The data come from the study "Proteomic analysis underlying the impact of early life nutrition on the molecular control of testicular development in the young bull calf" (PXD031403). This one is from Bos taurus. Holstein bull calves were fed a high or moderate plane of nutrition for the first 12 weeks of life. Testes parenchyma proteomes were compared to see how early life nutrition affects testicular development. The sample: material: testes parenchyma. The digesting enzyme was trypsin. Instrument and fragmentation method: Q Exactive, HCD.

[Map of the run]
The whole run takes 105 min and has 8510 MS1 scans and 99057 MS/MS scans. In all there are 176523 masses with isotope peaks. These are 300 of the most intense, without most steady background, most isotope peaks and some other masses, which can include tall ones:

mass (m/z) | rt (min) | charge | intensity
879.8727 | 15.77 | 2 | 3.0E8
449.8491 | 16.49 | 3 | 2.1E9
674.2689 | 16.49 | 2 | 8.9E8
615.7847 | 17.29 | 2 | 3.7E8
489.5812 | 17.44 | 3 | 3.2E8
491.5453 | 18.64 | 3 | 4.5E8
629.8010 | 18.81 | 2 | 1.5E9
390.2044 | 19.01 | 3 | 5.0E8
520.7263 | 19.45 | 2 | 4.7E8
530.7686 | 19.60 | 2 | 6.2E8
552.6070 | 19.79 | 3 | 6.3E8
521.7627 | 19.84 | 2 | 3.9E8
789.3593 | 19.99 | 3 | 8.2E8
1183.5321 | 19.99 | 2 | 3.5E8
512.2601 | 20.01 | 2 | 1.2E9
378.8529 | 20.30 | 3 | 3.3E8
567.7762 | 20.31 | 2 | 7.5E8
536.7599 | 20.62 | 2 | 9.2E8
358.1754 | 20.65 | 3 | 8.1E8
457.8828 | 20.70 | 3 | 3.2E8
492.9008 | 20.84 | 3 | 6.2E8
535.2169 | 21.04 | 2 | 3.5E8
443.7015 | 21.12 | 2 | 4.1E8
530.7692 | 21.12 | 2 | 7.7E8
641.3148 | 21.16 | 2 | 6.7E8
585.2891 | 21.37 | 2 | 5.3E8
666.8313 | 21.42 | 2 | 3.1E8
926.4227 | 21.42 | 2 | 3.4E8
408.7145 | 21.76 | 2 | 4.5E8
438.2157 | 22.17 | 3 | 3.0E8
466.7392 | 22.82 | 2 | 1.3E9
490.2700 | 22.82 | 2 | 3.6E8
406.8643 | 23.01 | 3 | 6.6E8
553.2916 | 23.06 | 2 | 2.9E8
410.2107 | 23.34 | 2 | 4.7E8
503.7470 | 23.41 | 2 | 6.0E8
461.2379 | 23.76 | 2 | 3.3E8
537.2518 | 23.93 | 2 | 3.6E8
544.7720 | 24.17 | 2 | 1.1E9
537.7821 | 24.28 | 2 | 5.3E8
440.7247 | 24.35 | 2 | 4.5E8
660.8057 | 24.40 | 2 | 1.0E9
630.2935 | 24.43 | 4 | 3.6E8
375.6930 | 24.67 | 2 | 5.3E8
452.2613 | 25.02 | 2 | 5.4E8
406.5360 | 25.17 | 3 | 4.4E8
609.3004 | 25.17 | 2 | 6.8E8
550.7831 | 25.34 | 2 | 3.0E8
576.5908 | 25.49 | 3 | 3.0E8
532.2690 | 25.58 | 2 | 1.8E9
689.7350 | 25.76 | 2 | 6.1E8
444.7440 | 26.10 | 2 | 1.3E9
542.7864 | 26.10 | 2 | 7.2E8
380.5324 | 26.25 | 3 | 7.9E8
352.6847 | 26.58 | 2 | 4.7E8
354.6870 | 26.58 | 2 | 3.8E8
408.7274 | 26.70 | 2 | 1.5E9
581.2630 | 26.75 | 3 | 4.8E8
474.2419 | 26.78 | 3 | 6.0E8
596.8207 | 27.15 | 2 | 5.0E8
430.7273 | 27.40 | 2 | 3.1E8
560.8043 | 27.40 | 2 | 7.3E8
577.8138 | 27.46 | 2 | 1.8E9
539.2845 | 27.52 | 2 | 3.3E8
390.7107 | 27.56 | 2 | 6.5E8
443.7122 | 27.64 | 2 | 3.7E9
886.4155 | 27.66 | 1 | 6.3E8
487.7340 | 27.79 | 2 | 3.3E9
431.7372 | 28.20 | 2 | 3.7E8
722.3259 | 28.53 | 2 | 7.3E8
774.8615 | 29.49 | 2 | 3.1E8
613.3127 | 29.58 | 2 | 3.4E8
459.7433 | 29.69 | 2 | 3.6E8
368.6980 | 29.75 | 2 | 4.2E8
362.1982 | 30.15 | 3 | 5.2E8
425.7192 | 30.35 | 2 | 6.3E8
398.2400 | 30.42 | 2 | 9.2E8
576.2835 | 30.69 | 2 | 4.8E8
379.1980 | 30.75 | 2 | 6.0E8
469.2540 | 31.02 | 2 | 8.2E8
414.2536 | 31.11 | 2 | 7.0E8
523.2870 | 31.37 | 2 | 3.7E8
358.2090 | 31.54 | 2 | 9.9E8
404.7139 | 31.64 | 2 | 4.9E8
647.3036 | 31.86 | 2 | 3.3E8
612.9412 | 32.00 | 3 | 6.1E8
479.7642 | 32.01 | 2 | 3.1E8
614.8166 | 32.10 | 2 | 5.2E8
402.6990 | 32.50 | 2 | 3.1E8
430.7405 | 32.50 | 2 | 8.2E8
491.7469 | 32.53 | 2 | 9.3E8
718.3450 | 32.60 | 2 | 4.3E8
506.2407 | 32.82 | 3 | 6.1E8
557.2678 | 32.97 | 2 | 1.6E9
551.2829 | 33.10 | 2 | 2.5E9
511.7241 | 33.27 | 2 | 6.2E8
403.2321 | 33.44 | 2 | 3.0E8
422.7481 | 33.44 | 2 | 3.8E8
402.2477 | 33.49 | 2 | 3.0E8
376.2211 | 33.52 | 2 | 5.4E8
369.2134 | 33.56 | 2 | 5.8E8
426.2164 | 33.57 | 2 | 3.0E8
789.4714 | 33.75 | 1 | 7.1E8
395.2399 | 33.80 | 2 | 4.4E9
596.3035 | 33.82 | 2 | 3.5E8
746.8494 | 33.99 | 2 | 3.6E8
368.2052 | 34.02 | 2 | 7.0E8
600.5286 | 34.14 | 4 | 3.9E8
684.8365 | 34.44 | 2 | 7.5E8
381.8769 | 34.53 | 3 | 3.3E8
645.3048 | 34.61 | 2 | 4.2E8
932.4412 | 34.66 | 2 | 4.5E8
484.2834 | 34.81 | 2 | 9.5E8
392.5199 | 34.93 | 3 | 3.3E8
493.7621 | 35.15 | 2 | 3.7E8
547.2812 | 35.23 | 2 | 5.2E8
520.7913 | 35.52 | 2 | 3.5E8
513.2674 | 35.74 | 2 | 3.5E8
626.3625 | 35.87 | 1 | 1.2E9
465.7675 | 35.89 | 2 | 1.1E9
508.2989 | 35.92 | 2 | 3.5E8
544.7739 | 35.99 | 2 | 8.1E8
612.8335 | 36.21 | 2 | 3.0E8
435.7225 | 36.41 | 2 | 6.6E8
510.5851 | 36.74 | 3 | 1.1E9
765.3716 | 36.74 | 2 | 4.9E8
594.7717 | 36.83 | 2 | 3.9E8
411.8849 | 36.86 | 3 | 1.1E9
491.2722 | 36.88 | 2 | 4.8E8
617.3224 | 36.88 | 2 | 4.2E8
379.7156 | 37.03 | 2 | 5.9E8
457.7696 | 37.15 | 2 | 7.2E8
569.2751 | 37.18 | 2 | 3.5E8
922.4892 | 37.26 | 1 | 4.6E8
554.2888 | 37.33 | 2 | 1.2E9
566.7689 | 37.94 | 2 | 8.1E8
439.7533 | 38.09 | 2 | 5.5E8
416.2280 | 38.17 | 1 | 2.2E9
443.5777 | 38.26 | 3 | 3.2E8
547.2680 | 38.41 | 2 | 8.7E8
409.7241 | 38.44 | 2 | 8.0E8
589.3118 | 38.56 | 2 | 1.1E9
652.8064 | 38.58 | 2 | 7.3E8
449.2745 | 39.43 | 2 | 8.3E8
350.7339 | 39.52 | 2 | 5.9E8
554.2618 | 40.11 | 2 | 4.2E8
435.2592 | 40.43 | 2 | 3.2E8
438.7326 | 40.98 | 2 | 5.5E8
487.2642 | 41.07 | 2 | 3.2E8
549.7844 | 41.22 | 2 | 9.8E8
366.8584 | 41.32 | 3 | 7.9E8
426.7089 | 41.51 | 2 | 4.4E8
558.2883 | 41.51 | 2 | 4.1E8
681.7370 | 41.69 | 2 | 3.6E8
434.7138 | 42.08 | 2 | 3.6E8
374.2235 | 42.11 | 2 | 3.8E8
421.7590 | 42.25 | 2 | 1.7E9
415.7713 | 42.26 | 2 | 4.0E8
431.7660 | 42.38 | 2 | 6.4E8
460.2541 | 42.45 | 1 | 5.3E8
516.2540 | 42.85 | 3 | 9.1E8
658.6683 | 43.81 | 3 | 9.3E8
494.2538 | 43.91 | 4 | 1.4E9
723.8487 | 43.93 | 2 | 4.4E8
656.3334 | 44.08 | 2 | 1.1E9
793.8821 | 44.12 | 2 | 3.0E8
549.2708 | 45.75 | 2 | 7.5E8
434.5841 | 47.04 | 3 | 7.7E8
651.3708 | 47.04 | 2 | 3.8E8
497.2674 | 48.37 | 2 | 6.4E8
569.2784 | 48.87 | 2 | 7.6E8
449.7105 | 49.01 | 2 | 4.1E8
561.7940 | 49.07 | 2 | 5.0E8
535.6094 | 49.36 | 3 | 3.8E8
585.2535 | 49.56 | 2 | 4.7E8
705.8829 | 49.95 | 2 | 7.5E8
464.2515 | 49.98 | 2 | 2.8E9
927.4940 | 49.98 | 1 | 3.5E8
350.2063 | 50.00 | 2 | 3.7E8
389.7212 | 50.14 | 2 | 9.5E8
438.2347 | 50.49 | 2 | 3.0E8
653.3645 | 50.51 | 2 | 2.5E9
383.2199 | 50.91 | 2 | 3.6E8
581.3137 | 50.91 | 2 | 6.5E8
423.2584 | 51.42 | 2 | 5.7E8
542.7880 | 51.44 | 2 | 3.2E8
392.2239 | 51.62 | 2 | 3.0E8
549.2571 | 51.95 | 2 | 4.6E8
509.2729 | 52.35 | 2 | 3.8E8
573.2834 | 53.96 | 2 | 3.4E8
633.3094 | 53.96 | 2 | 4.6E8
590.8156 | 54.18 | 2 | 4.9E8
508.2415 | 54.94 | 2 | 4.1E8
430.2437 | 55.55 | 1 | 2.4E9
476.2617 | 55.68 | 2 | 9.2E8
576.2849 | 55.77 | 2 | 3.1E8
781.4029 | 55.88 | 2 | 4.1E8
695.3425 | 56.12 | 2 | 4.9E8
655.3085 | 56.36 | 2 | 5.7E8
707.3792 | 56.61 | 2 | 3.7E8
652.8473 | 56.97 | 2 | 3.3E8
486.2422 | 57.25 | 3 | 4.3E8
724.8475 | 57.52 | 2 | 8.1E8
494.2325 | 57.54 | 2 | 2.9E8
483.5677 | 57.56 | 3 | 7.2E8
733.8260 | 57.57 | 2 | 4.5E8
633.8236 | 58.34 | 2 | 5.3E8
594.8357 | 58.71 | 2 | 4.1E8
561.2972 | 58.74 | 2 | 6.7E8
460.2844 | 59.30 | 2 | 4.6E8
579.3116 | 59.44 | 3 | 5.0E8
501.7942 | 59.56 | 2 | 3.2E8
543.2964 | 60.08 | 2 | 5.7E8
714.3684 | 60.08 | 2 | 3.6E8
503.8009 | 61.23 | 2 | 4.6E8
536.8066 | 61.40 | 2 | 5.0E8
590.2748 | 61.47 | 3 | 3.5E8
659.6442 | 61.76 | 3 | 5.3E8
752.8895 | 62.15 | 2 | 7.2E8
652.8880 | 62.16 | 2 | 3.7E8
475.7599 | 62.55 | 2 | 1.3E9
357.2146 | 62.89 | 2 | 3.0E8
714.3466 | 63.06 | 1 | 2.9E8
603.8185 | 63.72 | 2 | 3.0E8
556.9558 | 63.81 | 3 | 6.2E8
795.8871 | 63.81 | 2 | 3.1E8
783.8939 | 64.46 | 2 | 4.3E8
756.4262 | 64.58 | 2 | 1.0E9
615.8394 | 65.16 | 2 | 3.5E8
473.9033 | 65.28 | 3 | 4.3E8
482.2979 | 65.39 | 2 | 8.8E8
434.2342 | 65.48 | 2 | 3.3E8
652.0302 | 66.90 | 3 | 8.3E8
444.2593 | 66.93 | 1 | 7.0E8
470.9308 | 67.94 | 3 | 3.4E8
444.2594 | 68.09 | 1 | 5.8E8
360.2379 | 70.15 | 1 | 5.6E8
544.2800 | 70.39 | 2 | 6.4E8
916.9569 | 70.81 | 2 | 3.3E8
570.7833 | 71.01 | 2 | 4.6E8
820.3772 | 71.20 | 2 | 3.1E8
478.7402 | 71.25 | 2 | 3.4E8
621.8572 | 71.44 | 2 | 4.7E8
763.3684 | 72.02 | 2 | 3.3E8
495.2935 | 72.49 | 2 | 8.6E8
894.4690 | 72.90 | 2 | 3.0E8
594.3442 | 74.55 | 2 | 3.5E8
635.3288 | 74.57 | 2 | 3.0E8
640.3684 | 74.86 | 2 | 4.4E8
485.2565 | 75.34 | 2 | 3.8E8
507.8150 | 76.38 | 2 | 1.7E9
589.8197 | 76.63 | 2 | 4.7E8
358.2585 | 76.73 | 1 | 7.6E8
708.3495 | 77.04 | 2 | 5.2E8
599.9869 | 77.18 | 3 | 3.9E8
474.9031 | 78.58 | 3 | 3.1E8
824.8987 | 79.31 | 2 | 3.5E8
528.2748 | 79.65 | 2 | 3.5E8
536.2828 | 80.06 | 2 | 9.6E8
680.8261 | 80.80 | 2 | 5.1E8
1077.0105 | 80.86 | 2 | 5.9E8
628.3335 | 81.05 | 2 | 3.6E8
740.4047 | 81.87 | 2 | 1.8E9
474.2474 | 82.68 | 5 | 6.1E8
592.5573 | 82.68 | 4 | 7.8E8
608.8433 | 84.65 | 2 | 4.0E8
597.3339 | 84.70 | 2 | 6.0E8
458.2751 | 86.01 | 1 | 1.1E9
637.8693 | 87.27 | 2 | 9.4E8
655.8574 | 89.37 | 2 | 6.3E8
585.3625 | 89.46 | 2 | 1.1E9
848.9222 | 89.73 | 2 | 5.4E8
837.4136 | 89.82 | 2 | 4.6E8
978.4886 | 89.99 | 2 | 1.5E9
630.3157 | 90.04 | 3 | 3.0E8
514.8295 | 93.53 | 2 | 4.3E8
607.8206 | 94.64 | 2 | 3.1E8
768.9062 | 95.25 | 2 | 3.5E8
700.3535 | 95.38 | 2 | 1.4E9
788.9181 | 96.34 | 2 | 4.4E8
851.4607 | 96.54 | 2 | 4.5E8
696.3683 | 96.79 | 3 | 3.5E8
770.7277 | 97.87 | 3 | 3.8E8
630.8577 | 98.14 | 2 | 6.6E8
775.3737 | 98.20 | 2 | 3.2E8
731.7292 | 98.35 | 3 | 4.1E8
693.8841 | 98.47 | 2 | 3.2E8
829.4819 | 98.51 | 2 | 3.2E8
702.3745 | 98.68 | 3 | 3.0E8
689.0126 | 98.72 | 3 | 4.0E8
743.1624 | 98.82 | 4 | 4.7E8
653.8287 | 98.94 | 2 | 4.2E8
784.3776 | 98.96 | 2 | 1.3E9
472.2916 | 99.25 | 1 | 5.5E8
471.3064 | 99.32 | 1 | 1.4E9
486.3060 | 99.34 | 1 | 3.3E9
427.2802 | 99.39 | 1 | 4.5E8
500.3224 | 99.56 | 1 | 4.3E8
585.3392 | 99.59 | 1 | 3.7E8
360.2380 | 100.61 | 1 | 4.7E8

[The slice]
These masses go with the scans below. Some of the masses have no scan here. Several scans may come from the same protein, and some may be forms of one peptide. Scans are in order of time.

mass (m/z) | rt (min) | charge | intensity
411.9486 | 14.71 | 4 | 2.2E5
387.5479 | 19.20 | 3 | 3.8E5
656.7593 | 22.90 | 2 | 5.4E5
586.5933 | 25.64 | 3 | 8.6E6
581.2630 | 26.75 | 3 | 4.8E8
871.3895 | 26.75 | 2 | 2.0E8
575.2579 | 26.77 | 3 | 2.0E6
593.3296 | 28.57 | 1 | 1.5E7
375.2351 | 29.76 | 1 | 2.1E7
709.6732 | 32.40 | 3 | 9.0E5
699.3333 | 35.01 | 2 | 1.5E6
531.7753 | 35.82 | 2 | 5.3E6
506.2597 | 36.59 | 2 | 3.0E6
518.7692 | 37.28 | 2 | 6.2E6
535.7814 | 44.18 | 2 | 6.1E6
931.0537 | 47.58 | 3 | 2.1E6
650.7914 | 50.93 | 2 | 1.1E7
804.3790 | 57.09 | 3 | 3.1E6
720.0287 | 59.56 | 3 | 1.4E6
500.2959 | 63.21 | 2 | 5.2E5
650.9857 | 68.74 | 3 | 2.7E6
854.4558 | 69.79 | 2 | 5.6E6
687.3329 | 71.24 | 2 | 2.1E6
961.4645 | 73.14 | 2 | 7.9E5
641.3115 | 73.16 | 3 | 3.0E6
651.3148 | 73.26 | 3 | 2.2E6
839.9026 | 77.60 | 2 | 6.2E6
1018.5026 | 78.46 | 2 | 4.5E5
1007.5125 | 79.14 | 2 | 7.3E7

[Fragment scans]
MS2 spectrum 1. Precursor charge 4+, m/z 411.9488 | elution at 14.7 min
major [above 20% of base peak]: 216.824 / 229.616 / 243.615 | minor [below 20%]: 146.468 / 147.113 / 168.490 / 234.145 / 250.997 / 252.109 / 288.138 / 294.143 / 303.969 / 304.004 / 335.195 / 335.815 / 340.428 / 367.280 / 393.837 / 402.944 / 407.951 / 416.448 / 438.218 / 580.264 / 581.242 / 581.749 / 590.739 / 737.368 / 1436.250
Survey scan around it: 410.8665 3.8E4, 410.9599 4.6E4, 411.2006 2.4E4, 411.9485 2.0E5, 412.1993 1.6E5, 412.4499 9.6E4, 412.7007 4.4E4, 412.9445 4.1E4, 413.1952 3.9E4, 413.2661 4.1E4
Matched peaks:
147.113: y1
234.145: y2
243.615: b4^2
252.109: b2
335.195: y3
590.739: b11-17^2
737.368: y7
Call: HNPHSPTHDSSITSK (very likely, 90%)

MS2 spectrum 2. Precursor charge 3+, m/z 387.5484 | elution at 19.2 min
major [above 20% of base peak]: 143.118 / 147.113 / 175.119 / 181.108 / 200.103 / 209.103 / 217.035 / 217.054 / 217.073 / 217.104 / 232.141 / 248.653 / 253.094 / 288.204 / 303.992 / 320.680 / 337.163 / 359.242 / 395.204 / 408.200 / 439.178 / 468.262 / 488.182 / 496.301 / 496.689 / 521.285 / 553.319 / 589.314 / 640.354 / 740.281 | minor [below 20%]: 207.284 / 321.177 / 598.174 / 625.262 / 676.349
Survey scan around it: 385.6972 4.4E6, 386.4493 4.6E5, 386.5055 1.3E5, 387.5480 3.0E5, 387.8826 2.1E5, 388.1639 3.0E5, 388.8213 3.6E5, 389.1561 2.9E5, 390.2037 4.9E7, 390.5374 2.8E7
Matched peaks:
175.119: y1
181.108: a2
200.103: AQ internal
209.103: b2
248.653: y4^2
288.204: y2
320.680: y6^2
337.163: b3
359.242: y3
395.204: ISGH internal
408.200: b4
468.262: y9-17^2
496.301: y4
521.285: b5
553.319: y5
640.354: y6
Call: HAQAISGHALR (near certain, 99%)

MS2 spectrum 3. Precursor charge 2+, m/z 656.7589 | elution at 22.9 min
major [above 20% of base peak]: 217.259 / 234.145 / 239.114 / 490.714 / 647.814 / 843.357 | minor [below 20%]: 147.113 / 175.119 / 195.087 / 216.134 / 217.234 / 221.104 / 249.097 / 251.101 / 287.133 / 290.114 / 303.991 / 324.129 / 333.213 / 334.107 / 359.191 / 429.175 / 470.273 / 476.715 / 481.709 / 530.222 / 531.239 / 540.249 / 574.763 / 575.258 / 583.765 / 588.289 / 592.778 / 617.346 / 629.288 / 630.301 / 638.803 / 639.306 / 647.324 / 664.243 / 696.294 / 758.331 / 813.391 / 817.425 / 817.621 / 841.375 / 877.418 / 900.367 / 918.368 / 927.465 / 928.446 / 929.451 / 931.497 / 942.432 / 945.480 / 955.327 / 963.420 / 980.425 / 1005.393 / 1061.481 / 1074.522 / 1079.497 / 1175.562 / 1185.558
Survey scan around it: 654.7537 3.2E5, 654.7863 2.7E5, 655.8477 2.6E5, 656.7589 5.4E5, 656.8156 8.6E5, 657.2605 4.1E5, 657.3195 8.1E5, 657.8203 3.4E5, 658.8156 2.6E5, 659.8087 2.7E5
Matched peaks:
290.114: b3-18
429.175: y4
530.222: y5
629.288: y6
758.331: y7
900.367: y8-18
918.368: y8
1005.393: y9
Call: GSYSC[Carbamidomethyl]EVTHEGS (very likely, 90%)

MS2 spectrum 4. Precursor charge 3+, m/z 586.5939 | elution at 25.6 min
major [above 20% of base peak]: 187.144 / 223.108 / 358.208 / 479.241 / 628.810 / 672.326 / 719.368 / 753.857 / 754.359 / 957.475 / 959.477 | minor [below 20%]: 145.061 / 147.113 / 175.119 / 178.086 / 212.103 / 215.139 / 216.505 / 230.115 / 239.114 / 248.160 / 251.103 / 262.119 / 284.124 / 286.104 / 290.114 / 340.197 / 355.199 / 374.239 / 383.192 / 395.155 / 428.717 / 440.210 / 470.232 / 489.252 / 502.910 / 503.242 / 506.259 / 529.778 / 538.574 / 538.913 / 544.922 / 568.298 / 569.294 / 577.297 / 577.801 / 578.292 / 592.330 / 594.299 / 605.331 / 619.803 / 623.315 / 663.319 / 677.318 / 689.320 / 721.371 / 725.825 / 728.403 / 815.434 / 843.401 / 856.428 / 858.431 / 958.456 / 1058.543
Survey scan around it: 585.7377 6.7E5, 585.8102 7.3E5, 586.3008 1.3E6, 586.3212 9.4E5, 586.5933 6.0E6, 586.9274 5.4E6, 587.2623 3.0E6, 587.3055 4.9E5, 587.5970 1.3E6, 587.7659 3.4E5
Matched peaks: -
Call: no confident match

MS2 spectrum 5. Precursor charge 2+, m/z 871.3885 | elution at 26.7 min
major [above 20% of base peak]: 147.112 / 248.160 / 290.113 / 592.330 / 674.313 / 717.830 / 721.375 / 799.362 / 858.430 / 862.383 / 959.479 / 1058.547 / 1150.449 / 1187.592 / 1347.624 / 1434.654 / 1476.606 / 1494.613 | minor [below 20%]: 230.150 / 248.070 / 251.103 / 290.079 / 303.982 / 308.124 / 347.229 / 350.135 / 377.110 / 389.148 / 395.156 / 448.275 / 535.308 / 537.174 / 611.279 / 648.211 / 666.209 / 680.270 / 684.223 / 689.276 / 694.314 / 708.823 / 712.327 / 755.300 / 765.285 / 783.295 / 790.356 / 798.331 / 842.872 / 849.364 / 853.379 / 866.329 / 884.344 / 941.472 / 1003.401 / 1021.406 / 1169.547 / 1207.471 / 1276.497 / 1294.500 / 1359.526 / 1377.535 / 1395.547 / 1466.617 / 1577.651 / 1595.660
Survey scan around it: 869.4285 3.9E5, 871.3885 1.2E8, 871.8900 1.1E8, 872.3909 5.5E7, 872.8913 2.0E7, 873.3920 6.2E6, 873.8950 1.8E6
Compared with scan 3, the neutral mass is about 429.26 Da heavier. Shifted by that mass: that scan's y4 to 858.430 (y8 here), y5 to 959.479 (y9 here), y6 to 1058.547 (y10 here), y7 to 1187.592 (y11 here), y8 to 1347.624 (y12 here).
Matched peaks:
147.112: y1
230.150: y2-18
248.070: SC[Carbamidomethyl] internal
248.160: y2
251.103: SY internal
290.079: C[Carbamidomethyl]E internal
290.113: b3-18
308.124: b3
347.229: y3
377.110: SC[Carbamidomethyl]E internal
389.148: C[Carbamidomethyl]EV internal
395.156: b4
448.275: y4
535.308: y5
537.174: b5-18
592.330: y6
674.313: y12^2
684.223: b6
689.276: b13-18^2
708.823: y13-18^2
717.830: y13^2
721.375: y7
755.300: a7
765.285: b7-18
783.295: b7
790.356: y14-18^2
798.331: b15^2
799.362: y14^2
842.872: y15^2
858.430: y8
862.383: p-18^2
866.329: b8-18
884.344: b8
941.472: y9-18
959.479: y9
1003.401: b9-18
1021.406: b9
1058.547: y10
1150.449: b10
1187.592: y11
1207.471: b11
1276.497: b12-18
1294.500: b12
1347.624: y12
1377.535: b13-18
1395.547: b13
1434.654: y13
1466.617: a14
1476.606: b14-18
1494.613: b14
1577.651: b15-18
1595.660: b15
Call: GSYSC[Carbamidomethyl]EVTHEGSTVTK (near certain, 99%)

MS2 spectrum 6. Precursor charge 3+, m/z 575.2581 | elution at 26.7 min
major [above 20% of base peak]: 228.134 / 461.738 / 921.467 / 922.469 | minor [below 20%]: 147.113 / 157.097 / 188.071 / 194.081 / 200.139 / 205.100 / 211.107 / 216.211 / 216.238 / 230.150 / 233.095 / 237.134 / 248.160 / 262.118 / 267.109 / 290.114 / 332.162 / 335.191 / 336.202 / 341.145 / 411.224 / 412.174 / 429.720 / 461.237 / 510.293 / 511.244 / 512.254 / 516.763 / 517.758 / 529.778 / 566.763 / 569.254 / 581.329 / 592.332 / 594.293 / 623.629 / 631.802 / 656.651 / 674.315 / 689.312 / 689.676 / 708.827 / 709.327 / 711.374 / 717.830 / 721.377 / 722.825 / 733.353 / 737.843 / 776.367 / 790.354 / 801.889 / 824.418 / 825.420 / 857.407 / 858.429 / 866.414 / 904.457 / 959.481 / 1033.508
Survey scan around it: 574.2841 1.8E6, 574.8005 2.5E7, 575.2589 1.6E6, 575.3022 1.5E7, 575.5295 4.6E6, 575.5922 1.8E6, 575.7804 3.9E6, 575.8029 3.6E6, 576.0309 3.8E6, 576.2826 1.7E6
Matched peaks: -
Call: unassigned

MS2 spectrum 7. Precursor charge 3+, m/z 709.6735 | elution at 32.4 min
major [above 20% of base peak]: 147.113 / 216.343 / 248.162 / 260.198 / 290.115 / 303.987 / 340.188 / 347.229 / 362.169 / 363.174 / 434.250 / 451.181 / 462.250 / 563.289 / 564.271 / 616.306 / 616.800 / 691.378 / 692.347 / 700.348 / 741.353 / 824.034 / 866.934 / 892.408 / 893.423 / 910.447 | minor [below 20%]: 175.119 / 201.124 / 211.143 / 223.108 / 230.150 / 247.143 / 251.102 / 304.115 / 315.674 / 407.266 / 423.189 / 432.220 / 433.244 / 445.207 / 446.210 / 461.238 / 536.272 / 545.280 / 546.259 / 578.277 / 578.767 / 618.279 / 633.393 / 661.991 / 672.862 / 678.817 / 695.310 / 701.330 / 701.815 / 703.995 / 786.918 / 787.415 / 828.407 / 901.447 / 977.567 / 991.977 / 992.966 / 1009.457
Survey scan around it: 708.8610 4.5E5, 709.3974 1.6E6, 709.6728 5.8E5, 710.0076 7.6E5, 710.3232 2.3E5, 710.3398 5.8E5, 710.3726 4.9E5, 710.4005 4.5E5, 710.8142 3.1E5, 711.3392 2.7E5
Compared with scan 5, this peptide measures about 385.24 Da heavier. Shared peaks include scan 5's y1. Moved by the same mass, divided by the ion's charge: scan 5's y2 to 633.393 (y5 here), y6 to 977.567 (y9 here), y12^2 to 866.934 (y15^2 here), y13^2 to 910.447 (y16^2 here), y14^2 to 991.977 (y17^2 here).
Matched peaks:
147.113: y1
290.115: b3-18
347.229: y3
633.393: y5
672.862: y12^2
703.995: p-17^3
786.918: y14^2
787.415: y14^2 isotope
866.934: y15^2
901.447: y16-18^2
910.447: y16^2
977.567: y9
991.977: y17^2
Call: GSYSC[Carbamidomethyl]EVTHEGSTVTK[Carbamidomethyl]TVK (likely, 70%)

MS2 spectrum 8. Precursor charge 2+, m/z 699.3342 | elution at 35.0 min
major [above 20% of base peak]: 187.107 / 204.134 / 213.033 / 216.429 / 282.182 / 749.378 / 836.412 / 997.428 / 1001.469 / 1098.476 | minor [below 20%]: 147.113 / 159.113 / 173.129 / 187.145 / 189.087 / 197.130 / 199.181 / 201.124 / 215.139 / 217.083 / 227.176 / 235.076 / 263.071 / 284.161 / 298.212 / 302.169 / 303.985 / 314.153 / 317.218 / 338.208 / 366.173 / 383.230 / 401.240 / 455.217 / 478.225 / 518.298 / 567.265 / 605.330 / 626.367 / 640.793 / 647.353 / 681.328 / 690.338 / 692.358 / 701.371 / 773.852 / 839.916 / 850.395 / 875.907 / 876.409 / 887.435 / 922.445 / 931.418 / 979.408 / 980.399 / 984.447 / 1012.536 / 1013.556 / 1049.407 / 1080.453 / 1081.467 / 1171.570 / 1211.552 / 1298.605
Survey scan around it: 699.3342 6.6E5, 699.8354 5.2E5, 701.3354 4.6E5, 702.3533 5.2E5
Matched peaks:
147.113: y1
159.113: a2
187.107: b2
204.134: y2
282.182: b3-18
284.161: SIT-18 internal
302.169: SIT internal
383.230: b4-18
401.240: b4
640.793: y13-18^2
979.408: y10-18
980.399: y10-17
997.428: y10
1080.453: y11-18
1098.476: y11
1211.552: y12
1298.605: y13
Call: VSITC[Carbamidomethyl]TGSSSDVGK (very likely, 90%)

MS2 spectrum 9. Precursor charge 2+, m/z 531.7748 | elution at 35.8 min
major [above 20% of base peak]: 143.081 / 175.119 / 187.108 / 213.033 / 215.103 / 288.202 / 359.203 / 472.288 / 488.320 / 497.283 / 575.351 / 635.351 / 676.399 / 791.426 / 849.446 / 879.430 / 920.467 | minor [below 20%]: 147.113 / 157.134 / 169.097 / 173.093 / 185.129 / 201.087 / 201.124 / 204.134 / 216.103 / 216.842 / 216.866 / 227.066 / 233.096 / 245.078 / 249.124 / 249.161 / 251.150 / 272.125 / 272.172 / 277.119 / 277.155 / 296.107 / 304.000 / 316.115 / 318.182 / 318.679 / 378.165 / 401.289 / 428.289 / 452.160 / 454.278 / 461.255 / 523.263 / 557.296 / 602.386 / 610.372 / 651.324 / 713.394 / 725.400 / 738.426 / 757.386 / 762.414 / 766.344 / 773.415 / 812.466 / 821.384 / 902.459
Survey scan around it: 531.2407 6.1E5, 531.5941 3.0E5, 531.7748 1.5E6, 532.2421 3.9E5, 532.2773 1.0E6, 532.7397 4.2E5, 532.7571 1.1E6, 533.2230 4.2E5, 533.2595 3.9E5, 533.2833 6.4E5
Matched peaks:
143.081: b2
175.119: y1
272.125: b3
288.202: y2
316.115: AED internal
401.289: y3
488.320: y4
523.263: p-17^2
575.351: y5
676.399: y6
773.415: y7-18
791.426: y7
902.459: y8-18
920.467: y8
Call: AAEDTSSILR (near certain, 99%)

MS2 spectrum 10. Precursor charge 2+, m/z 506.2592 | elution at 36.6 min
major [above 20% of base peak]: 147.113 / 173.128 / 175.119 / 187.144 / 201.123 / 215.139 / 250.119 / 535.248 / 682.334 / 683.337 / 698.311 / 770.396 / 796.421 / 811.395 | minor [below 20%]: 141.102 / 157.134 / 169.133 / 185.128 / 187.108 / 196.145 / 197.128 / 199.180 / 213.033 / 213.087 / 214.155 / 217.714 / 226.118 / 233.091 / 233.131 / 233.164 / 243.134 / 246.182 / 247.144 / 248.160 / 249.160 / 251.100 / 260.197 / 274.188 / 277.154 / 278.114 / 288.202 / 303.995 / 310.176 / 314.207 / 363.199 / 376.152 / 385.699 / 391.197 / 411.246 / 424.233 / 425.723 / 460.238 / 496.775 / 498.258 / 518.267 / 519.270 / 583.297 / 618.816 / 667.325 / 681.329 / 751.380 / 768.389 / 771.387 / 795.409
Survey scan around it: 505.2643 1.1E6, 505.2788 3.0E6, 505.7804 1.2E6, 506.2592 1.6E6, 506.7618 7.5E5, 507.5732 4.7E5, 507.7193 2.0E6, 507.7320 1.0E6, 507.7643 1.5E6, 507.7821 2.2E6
Matched peaks:
173.128: a2
175.119: y1
201.123: b2
314.207: b3
363.199: y3
535.248: y5
698.311: y6
811.395: y7
Call: TVIYGDTSR (near certain, 99%)

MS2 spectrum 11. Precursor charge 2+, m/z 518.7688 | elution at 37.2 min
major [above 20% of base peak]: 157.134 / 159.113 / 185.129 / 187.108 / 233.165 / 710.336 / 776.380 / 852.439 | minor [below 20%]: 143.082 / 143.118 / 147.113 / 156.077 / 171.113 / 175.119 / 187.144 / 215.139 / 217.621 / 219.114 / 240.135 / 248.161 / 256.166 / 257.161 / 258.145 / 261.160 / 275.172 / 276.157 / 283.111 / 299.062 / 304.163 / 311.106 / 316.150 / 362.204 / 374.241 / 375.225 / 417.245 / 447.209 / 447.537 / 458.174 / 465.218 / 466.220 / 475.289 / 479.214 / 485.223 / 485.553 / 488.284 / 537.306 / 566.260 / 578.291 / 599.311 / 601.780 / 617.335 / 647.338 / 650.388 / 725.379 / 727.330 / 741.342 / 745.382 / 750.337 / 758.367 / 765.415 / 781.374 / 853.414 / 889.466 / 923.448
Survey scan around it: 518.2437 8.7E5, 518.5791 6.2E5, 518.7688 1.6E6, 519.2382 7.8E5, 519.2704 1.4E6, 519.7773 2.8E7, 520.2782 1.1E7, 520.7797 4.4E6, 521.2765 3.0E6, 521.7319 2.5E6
Matched peaks:
147.113: y1
233.165: a2
248.161: y2
261.160: b2
362.204: y3
475.289: y4
647.338: y6
758.367: y7-18
776.380: y7
889.466: y8
Call: FIEGDINTK (near certain, 99%)

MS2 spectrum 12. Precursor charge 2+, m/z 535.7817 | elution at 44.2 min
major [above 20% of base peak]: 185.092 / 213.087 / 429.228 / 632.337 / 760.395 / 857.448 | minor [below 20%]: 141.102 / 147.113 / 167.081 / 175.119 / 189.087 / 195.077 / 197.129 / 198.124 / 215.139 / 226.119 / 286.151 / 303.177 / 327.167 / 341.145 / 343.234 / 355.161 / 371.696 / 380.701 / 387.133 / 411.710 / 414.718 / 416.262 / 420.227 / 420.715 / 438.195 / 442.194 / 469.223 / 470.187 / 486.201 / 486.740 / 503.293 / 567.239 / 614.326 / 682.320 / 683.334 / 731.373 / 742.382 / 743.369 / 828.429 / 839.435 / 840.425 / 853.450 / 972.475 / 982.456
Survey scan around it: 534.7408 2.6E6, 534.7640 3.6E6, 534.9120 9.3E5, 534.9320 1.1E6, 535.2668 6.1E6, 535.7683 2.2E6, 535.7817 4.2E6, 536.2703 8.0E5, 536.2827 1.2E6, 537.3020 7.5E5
Matched peaks:
147.113: y1
215.139: a2
343.234: y3
414.718: y7^2
731.373: y6
828.429: y7
Call: EIPC[Carbamidomethyl]EVPVK (very likely, 90%)

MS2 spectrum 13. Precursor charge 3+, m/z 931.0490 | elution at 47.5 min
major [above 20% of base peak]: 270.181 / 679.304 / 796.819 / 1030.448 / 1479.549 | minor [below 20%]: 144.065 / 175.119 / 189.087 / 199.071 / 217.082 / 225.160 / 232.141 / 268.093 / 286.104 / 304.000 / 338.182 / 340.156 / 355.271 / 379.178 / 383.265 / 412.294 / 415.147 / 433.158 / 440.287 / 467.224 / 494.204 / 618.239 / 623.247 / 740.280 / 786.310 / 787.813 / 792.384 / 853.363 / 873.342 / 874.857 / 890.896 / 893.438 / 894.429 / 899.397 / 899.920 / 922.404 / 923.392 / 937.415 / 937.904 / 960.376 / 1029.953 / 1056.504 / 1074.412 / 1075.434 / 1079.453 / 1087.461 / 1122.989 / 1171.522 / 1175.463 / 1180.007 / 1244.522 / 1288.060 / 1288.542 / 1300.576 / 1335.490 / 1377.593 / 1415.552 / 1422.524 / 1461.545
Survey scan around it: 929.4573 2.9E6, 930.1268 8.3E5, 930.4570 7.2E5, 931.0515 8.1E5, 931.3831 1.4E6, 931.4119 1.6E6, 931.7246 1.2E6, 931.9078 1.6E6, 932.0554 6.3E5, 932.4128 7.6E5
Matched peaks:
175.119: y1
189.087: a2
199.071: b2-18
217.082: b2
286.104: b3-18
338.182: y2
340.156: y5^2
415.147: b4-18
433.158: b4
467.224: y3
618.239: b6
679.304: y5
792.384: y6
893.438: y7
937.415: y15^2
1029.953: y17^2
1030.448: y17^2 isotope
1056.504: y8
1087.461: y18^2
1122.989: y19^2
1171.522: y9
1180.007: y20^2
1244.522: y21^2
1288.060: y22^2
1300.576: y10
Call: DTSENADGQSDENKEDYTIPDEYR (very likely, 90%)

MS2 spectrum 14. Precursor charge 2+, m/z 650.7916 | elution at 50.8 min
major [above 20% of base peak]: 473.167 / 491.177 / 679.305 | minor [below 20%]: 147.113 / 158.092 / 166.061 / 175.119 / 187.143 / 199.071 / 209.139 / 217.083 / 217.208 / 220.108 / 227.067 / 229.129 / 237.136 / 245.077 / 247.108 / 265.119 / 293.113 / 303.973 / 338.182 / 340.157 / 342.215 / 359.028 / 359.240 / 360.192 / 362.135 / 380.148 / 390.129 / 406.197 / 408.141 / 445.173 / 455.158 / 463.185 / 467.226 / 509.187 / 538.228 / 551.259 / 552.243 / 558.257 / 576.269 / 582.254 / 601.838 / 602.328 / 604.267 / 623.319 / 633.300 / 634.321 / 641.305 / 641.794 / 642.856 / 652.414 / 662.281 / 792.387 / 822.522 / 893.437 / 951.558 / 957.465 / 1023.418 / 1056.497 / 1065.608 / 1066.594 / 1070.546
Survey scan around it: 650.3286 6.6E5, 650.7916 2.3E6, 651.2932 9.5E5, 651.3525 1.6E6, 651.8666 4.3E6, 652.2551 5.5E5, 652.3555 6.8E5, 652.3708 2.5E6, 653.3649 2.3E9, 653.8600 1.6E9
Against scan 13, the neutral mass is about 1490.56 Da lighter. Shared peaks include scan 13's y1, y2, y3, y5, y5^2, y6, y7 and y8.
Matched peaks:
158.092: y1-17
175.119: y1
217.083: a2
227.067: b2-18
245.077: b2
247.108: YT-18 internal
265.119: YT internal
293.113: EY internal
338.182: y2
340.157: y5^2
380.148: a3
390.129: b3-18
408.141: b3
467.226: y3
491.177: b4-18
509.187: b4
582.254: y4
604.267: b5-18
662.281: y5-17
679.305: y5
792.387: y6
893.437: y7
1056.497: y8
Call: EDYTIPDEYR (near certain, 99%)
Likely interfering peptide: VHNEGLPAPIVR, 2+, precursor 651.37. Ions: b2 237.136, y6 652.414, y8 822.522, y9 951.558, y10 1065.608

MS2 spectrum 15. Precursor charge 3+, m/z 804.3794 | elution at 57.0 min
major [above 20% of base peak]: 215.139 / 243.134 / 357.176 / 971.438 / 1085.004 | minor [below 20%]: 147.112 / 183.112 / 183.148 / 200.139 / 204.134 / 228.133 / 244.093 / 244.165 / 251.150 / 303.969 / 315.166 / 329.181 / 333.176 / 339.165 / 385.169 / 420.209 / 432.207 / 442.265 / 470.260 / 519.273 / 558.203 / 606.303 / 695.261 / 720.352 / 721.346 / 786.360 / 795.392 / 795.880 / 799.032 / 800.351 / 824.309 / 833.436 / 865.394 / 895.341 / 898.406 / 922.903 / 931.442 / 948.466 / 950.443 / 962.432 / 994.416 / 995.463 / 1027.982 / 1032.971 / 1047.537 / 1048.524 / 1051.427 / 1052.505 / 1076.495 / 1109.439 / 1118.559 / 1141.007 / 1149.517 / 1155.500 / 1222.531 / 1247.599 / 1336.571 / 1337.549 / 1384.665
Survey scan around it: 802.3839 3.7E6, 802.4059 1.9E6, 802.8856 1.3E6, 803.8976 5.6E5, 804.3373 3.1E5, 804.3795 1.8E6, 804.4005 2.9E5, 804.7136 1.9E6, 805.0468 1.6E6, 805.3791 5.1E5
Matched peaks:
147.112: y1
200.139: NL-28 internal
204.134: y2
215.139: a2
228.133: NL internal
243.134: b2
244.093: EN internal
315.166: y3-18
329.181: a3
333.176: y3
339.165: b3-18
357.176: b3
420.209: y4
442.265: a4
470.260: b4
519.273: y5
558.203: PDTED internal
606.303: y6
695.261: PDTEDH internal
720.352: y7
833.436: y8
865.394: y16^2
922.903: y17^2
931.442: y9-17
948.466: y9
962.432: y18-18^2
971.438: y18^2
1027.982: y19^2
1047.537: y10
1076.495: y20-17^2
1085.004: y20^2
1118.559: y11
1141.007: y21-17^2
1149.517: y21^2
1247.599: y12
1384.665: y13
Call: LENLPDTEDHEAVDINSVSEGK (near certain, 99%)

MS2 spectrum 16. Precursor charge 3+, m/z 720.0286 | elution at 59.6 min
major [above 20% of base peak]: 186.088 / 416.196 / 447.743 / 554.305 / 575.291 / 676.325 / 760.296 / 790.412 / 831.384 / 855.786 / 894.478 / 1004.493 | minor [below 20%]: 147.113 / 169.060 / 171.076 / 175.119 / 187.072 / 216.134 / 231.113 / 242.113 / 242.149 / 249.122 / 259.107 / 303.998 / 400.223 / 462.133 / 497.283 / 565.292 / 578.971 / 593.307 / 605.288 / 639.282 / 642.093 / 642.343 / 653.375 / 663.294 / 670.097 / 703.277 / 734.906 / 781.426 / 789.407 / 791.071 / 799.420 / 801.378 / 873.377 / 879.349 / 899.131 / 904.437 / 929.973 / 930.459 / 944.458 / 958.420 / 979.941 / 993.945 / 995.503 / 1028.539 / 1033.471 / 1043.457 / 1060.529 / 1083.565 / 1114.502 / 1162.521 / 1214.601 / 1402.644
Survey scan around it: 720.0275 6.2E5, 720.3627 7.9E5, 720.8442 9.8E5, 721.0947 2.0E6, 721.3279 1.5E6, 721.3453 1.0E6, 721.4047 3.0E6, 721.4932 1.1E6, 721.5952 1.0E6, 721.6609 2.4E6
Matched peaks:
147.113: y1
169.060: b2-18
187.072: b2
242.149: IGA internal
416.196: y7^2
605.288: y5
831.384: y7
929.973: y17^2
944.458: y8
1083.565: b11
1214.601: b12
1402.644: y12
Call: GEIGALSKPETMLPESENQK (very likely, 90%)
Likely interfering peptide: EFEEDLTGIDDR, 2+, precursor 719.82. Ions: y1 175.119, y6 676.325, y7 789.407, y8 904.437, y10 1162.521

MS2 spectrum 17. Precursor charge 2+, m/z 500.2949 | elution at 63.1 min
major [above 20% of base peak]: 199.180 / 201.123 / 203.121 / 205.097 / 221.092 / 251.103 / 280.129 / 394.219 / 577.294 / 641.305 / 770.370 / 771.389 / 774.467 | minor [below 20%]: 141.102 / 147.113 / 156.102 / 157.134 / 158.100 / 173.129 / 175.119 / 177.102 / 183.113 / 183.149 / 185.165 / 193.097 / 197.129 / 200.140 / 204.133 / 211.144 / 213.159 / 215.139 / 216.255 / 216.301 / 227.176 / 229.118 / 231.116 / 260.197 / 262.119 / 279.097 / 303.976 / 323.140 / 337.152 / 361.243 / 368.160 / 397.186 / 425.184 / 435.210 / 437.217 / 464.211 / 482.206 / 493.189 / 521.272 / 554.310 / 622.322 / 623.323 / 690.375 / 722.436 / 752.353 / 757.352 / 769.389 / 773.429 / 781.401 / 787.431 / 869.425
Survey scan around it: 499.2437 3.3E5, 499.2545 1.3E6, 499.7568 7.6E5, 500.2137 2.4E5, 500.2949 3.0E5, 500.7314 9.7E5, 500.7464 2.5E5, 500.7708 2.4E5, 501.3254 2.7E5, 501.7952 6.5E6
Matched peaks:
175.119: y1
185.165: a2
213.159: b2
394.219: y7^2
464.211: y4
577.294: y5
690.375: y6
787.431: y7
Call: LVPLLDSSR (very likely, 90%)
Likely interfering peptide: DLFTC[Carbamidomethyl]TIK, 2+, precursor 499.25. Ions: y1 147.113, b2 229.118, y2 260.197, y3 361.243, y4 521.272, y5 622.322, y6 769.389

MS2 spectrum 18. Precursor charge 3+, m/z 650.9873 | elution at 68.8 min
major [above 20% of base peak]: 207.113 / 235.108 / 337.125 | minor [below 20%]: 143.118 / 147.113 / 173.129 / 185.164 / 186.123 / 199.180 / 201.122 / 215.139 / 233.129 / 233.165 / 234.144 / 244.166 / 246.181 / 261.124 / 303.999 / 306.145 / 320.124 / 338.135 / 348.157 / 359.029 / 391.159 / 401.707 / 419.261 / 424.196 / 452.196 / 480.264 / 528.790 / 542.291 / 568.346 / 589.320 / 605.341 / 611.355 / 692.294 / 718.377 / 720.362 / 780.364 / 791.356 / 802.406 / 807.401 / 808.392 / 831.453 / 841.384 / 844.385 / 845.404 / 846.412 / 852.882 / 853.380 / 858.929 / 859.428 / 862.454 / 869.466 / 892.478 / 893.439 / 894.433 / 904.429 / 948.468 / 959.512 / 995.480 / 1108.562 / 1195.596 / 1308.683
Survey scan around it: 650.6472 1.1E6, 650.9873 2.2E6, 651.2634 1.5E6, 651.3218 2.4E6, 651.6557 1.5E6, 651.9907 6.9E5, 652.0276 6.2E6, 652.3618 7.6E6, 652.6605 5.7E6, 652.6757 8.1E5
Matched peaks:
147.113: y1
207.113: a2
234.144: y2
235.108: b2
306.145: b3
320.124: SSY-18 internal
338.135: SSY internal
419.261: y3
605.341: y4
720.362: y5
807.401: y6
858.929: y15^2
859.428: y15^2 isotope
894.433: y7
995.480: y8
1108.562: y9
1195.596: y10
1308.683: y11
Call: YAASSYLSLTSSDWK[Carbamidomethyl]SK (very likely, 90%)

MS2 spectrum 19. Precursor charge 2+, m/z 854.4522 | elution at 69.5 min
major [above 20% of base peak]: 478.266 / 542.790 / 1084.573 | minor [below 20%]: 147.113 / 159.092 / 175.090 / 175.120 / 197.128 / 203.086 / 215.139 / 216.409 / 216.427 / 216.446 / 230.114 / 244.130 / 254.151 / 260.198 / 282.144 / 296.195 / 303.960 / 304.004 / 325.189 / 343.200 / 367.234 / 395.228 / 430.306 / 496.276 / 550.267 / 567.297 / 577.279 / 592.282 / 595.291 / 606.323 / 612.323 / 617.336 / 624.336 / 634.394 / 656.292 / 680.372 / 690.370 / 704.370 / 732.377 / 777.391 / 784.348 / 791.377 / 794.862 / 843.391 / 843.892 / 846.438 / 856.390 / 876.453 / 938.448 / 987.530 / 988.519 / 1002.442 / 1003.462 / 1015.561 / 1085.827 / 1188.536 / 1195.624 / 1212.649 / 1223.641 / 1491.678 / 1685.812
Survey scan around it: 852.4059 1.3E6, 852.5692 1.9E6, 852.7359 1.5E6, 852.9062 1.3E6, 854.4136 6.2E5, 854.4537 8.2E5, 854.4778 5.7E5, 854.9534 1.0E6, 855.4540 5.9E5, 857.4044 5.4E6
Matched peaks:
175.120: y1
197.128: LT-18 internal
215.139: LT internal
230.114: TQ internal
244.130: VSG internal
254.151: a3
282.144: b3
325.189: LTQ-18 internal
343.200: LTQ internal
367.234: a4
395.228: b4
478.266: b5-18
496.276: b5
542.790: y11^2
606.323: b6-18
617.336: y6
624.336: b6
704.370: y7
987.530: y10
1084.573: y11
1212.649: y12
Call: [Gln->pyro-Glu]-QAVLTQPPSVSGSLGQR (near certain, 99%)

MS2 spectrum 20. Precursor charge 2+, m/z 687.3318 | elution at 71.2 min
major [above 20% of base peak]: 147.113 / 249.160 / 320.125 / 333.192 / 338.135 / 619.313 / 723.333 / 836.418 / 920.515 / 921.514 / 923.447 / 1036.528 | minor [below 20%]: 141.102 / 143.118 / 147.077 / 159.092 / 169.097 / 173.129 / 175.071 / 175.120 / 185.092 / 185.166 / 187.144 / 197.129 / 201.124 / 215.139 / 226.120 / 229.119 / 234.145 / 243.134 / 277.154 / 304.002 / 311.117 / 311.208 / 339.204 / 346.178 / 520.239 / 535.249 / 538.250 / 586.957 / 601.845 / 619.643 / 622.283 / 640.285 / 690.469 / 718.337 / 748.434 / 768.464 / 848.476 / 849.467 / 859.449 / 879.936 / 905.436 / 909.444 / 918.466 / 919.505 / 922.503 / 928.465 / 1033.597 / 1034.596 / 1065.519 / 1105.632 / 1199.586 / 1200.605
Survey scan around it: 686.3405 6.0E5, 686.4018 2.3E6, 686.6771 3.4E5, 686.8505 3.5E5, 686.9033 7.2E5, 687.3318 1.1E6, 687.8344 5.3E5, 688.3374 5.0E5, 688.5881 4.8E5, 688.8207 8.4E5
Matched peaks:
147.077: a2
147.113: y1
159.092: imm. W
173.129: LS-28 internal
175.071: b2
187.144: LT-28 internal
197.129: LT-18 internal
201.124: LS internal
215.139: LT internal
249.160: YL-28 internal
277.154: YL internal
320.125: b3-18
333.192: y2
338.135: b3
520.239: b5-18
535.249: y4
538.250: b5
622.283: y5
723.333: y6
836.418: y7
905.436: y8-18
923.447: y8
1036.528: y9
1199.586: y10
Call: SSYLSLTSSDWK (near certain, 99%)

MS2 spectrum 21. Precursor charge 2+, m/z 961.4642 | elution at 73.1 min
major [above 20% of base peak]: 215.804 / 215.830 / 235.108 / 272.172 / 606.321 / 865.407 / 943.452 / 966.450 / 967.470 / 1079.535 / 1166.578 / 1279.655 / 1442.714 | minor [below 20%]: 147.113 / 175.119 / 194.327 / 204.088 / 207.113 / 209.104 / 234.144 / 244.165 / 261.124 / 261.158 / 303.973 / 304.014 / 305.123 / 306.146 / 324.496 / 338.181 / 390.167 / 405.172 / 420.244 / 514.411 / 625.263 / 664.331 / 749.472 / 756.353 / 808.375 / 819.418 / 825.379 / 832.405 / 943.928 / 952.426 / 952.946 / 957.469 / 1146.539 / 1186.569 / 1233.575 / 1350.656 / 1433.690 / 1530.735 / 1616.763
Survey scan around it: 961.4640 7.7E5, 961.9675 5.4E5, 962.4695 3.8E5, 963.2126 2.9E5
Matched peaks:
147.113: y1
207.113: a2
234.144: y2
235.108: b2
306.146: b3
625.263: b6-18
756.353: b7
825.379: b8-18
865.407: y7
952.946: p-17^2
966.450: y8
1079.535: y9
1166.578: y10
1279.655: y11
1442.714: y12
1616.763: y14
Call: YAASSYLSLTDSDWKSK (near certain, 99%)

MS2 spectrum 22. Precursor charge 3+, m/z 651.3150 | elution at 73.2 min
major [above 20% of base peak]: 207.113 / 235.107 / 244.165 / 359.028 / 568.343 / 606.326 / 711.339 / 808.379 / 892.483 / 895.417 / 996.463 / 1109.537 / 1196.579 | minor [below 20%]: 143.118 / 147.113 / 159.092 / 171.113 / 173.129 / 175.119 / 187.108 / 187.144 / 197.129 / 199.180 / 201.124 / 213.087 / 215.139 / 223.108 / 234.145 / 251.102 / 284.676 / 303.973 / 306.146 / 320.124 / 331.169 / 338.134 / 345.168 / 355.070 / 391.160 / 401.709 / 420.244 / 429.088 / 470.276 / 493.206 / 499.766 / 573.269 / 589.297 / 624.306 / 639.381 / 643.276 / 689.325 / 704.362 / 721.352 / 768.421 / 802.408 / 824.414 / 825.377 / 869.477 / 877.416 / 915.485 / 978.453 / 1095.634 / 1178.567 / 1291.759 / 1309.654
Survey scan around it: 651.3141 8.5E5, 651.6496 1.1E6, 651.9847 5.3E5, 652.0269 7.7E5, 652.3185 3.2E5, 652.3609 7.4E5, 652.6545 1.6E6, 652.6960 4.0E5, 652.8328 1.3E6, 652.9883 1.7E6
Against scan 18, the neutral mass is about 0.98 Da heavier. Shared peaks include scan 18's b2, b3, y1 and y2. Moved by the same mass: that scan's y3 to 420.244, y4 to 606.326, y5 to 721.352, y6 to 808.379, y7 to 895.417.
Matched peaks:
147.113: y1
159.092: imm. W
173.129: LS-28 internal
187.144: LT-28 internal
197.129: LT-18 internal
201.124: LS internal
207.113: a2
215.139: LT internal
223.108: SY-28 internal
234.145: y2
235.107: b2
251.102: SY internal
306.146: b3
320.124: SSY-18 internal
338.134: SSY internal
420.244: y3
589.297: y4-17
606.326: y4
643.276: b6
721.352: y5
808.379: y6
825.377: b8-18
877.416: y7-18
895.417: y7
978.453: y8-18
996.463: y8
1109.537: y9
1178.567: y10-18
1196.579: y10
1309.654: y11
Call: YAASSYLSLTSSDWK[Carboxymethyl]SK (likely, 75%)

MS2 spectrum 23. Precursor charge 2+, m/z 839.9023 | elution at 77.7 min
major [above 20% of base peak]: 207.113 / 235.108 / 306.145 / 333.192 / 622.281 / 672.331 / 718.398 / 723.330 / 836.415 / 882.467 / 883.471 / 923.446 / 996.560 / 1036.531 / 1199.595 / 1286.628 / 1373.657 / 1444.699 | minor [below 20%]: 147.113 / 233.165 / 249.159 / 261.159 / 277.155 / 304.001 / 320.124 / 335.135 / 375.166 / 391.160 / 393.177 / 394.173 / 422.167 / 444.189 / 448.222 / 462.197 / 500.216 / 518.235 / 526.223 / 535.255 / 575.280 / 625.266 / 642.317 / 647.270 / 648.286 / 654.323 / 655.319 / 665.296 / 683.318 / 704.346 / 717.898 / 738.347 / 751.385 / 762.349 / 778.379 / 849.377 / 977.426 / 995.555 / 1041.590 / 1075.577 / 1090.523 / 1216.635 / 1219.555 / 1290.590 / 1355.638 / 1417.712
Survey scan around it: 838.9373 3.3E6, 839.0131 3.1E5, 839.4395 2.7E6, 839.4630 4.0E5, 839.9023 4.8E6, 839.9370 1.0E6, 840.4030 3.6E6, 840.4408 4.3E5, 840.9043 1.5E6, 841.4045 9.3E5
Relative to scan 18, this peptide measures about 272.15 Da lighter. Shared peaks include scan 18's b2, b3 and y1. Shifted by that mass: scan 18's y4 to 333.192 (y2 here), y5 to 448.222 (y3 here), y6 to 535.255 (y4 here), y7 to 622.281 (y5 here), y8 to 723.330 (y6 here).
Matched peaks:
147.113: y1
207.113: a2
235.108: b2
249.159: YL-28 internal
277.155: YL internal
306.145: b3
333.192: y2
375.166: b4-18
393.177: b4
448.222: y3
462.197: b5-18
535.255: y4
622.281: y5
625.266: b6-18
723.330: y6
738.347: b7-18
836.415: y7
923.446: y8
1036.531: y9
1199.595: y10
1286.628: y11
1355.638: y12-18
1373.657: y12
1444.699: y13
Call: YAASSYLSLTSSDWK (near certain, 99%)
Likely interfering peptide: FLSNGYIPIPGQQDK, 2+, precursor 838.94. Ions: b2 261.159, y5 575.280, y6 672.331, y8 882.467, y9 995.555

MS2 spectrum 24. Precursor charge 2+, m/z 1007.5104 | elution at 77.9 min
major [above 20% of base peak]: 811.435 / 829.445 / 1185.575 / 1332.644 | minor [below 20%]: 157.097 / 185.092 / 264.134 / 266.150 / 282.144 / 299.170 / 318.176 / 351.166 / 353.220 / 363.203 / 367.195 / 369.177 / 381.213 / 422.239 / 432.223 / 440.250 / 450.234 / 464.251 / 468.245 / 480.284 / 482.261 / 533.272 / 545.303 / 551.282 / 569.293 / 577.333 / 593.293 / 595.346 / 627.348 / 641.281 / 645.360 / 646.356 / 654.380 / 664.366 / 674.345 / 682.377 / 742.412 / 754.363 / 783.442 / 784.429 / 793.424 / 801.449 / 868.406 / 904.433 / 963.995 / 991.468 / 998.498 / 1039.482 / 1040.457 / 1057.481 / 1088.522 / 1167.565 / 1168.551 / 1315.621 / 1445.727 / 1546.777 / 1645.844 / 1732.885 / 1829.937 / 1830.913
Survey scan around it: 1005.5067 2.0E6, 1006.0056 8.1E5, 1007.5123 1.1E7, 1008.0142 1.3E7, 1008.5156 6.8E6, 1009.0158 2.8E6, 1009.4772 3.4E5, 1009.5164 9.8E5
Matched peaks:
157.097: a2
185.092: b2
264.134: b3-18
282.144: b3
318.176: y3
351.166: b4-18
369.177: b4
381.213: PPSV internal
432.223: y4
440.250: a5
450.234: b5-18
468.245: b5
482.261: PPSVT internal
545.303: y5
551.282: b6-18
569.293: b6
593.293: y11^2
595.346: PPSVTL internal
641.281: PPSTEE internal
645.360: PSVTLF internal
654.380: a7
664.366: b7-18
674.345: y6
682.377: b7
801.449: a8
811.435: b8-18
829.445: b8
904.433: y8
963.995: y18^2
991.468: y9
998.498: p-18^2
1088.522: y10
1167.565: y11-18
1168.551: y11-17
1185.575: y11
1315.621: y12-17
1332.644: y12
1445.727: y13
1546.777: y14
1645.844: y15
1732.885: y16
1829.937: y17
Call: SPPSVTLFPPSTEELNGNK (near certain, 99%)

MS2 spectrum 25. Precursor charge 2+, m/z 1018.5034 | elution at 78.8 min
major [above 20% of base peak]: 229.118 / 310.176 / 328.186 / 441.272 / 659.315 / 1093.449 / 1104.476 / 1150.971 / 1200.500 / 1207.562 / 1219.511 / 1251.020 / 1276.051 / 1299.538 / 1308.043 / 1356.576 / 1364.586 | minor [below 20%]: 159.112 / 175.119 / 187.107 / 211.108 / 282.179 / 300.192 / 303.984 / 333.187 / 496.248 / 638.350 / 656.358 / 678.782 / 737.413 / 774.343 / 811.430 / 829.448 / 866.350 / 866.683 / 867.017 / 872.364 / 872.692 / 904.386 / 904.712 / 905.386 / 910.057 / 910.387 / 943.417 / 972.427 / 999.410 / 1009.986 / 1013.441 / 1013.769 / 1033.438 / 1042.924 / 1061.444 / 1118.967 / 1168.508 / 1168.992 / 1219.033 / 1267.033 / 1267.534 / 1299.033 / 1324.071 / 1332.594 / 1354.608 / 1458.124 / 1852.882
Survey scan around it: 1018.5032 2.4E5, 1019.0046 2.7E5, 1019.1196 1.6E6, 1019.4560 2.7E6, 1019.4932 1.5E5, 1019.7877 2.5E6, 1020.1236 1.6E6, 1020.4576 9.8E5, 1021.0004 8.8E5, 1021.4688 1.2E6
Matched peaks:
811.430: b8-18
829.448: b8
1009.986: p-17^2
1013.441: y9
1207.562: y11
1354.608: y12
Call: SPPSVTLFPPSTEELNGNK with a sodium ion in place of a proton (+21.982 Da); the site is not settled (long shot, 35%)

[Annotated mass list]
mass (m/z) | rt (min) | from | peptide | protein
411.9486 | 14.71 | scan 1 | HNPHSPTHDSSITSK | HDAC6
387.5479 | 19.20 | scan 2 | HAQAISGHALR | HDAC6
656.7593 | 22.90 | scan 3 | GSYSC[Carbamidomethyl]EVTHEGS | IGL@
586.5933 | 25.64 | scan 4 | no label | -
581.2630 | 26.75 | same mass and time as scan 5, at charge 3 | GSYSC[Carbamidomethyl]EVTHEGSTVTK | IGL@
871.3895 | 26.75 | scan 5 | GSYSC[Carbamidomethyl]EVTHEGSTVTK | IGL@
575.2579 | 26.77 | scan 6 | no label | -
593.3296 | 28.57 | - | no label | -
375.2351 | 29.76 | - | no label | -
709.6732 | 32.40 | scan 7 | GSYSC[Carbamidomethyl]EVTHEGSTVTK[Carbamidomethyl]TVK (uncertain) | IGL@, if the peptide is right
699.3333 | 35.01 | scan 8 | VSITC[Carbamidomethyl]TGSSSDVGK | a variant or close relative of IGL@
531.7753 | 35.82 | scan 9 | AAEDTSSILR | PCCA
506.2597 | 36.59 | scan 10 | TVIYGDTSR | a variant or close relative of IGL@
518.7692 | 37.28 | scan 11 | FIEGDINTK | PCCA
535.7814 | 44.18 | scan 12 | EIPC[Carbamidomethyl]EVPVK | SLK
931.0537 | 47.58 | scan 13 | DTSENADGQSDENKEDYTIPDEYR | MATR3
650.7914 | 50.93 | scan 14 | EDYTIPDEYR | MATR3
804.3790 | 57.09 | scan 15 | LENLPDTEDHEAVDINSVSEGK | SLK
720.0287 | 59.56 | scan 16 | GEIGALSKPETMLPESENQK | SLK
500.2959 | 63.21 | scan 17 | LVPLLDSSR | SARM1
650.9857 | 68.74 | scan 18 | YAASSYLSLTSSDWK[Carbamidomethyl]SK | IGL@
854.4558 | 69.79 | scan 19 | [Gln->pyro-Glu]-QAVLTQPPSVSGSLGQR | a variant or close relative of IGL@
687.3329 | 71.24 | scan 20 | SSYLSLTSSDWK | IGL@
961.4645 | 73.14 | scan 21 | YAASSYLSLTDSDWKSK | a variant or close relative of IGL@
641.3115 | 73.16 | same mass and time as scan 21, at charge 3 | YAASSYLSLTDSDWKSK | a variant or close relative of IGL@
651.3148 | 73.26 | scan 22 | YAASSYLSLTSSDWK[Carboxymethyl]SK (uncertain) | IGL@, if the peptide is right
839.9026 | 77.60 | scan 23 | YAASSYLSLTSSDWK | IGL@
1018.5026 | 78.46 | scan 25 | SPPSVTLFPPSTEELNGNK with a sodium ion in place of a proton (+21.982 Da) (unlocalised) (only a guess) | IGL@, if the peptide is right
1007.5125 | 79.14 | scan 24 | SPPSVTLFPPSTEELNGNK | IGL@

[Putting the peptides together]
- Scans 1 and 2: 2 peptides of Protein deacetylase HDAC6 (HDAC6, A0A3Q1MFK1). These scans cover residues 108-122 and 723-733 of its 1219 residues.
- Scans 3, 5, 8, 10, 18, 19, 20, 21, 23 and 24: 10 peptides of IGL@ protein (IGL@, Q3T101) or of its close relatives. Scans 7, 22 and 25 may belong here too.
- Scans 9 and 11: 2 peptides of Propionyl-CoA carboxylase alpha chain, mitochondrial (PCCA, A0A3Q1LYL5). These scans cover residues 494-502 and 676-685 of its 750 residues.
- Scans 12, 15 and 16: 3 peptides of non-specific serine/threonine protein kinase (SLK, G3X696). These scans cover residues 431-452, 689-697 and 730-749 of its 1240 residues.
- Scans 13 and 14: 2 peptides of Matrin 3 (MATR3, A0AAA9TE63). These scans cover residues 759-782 of its 849 residues.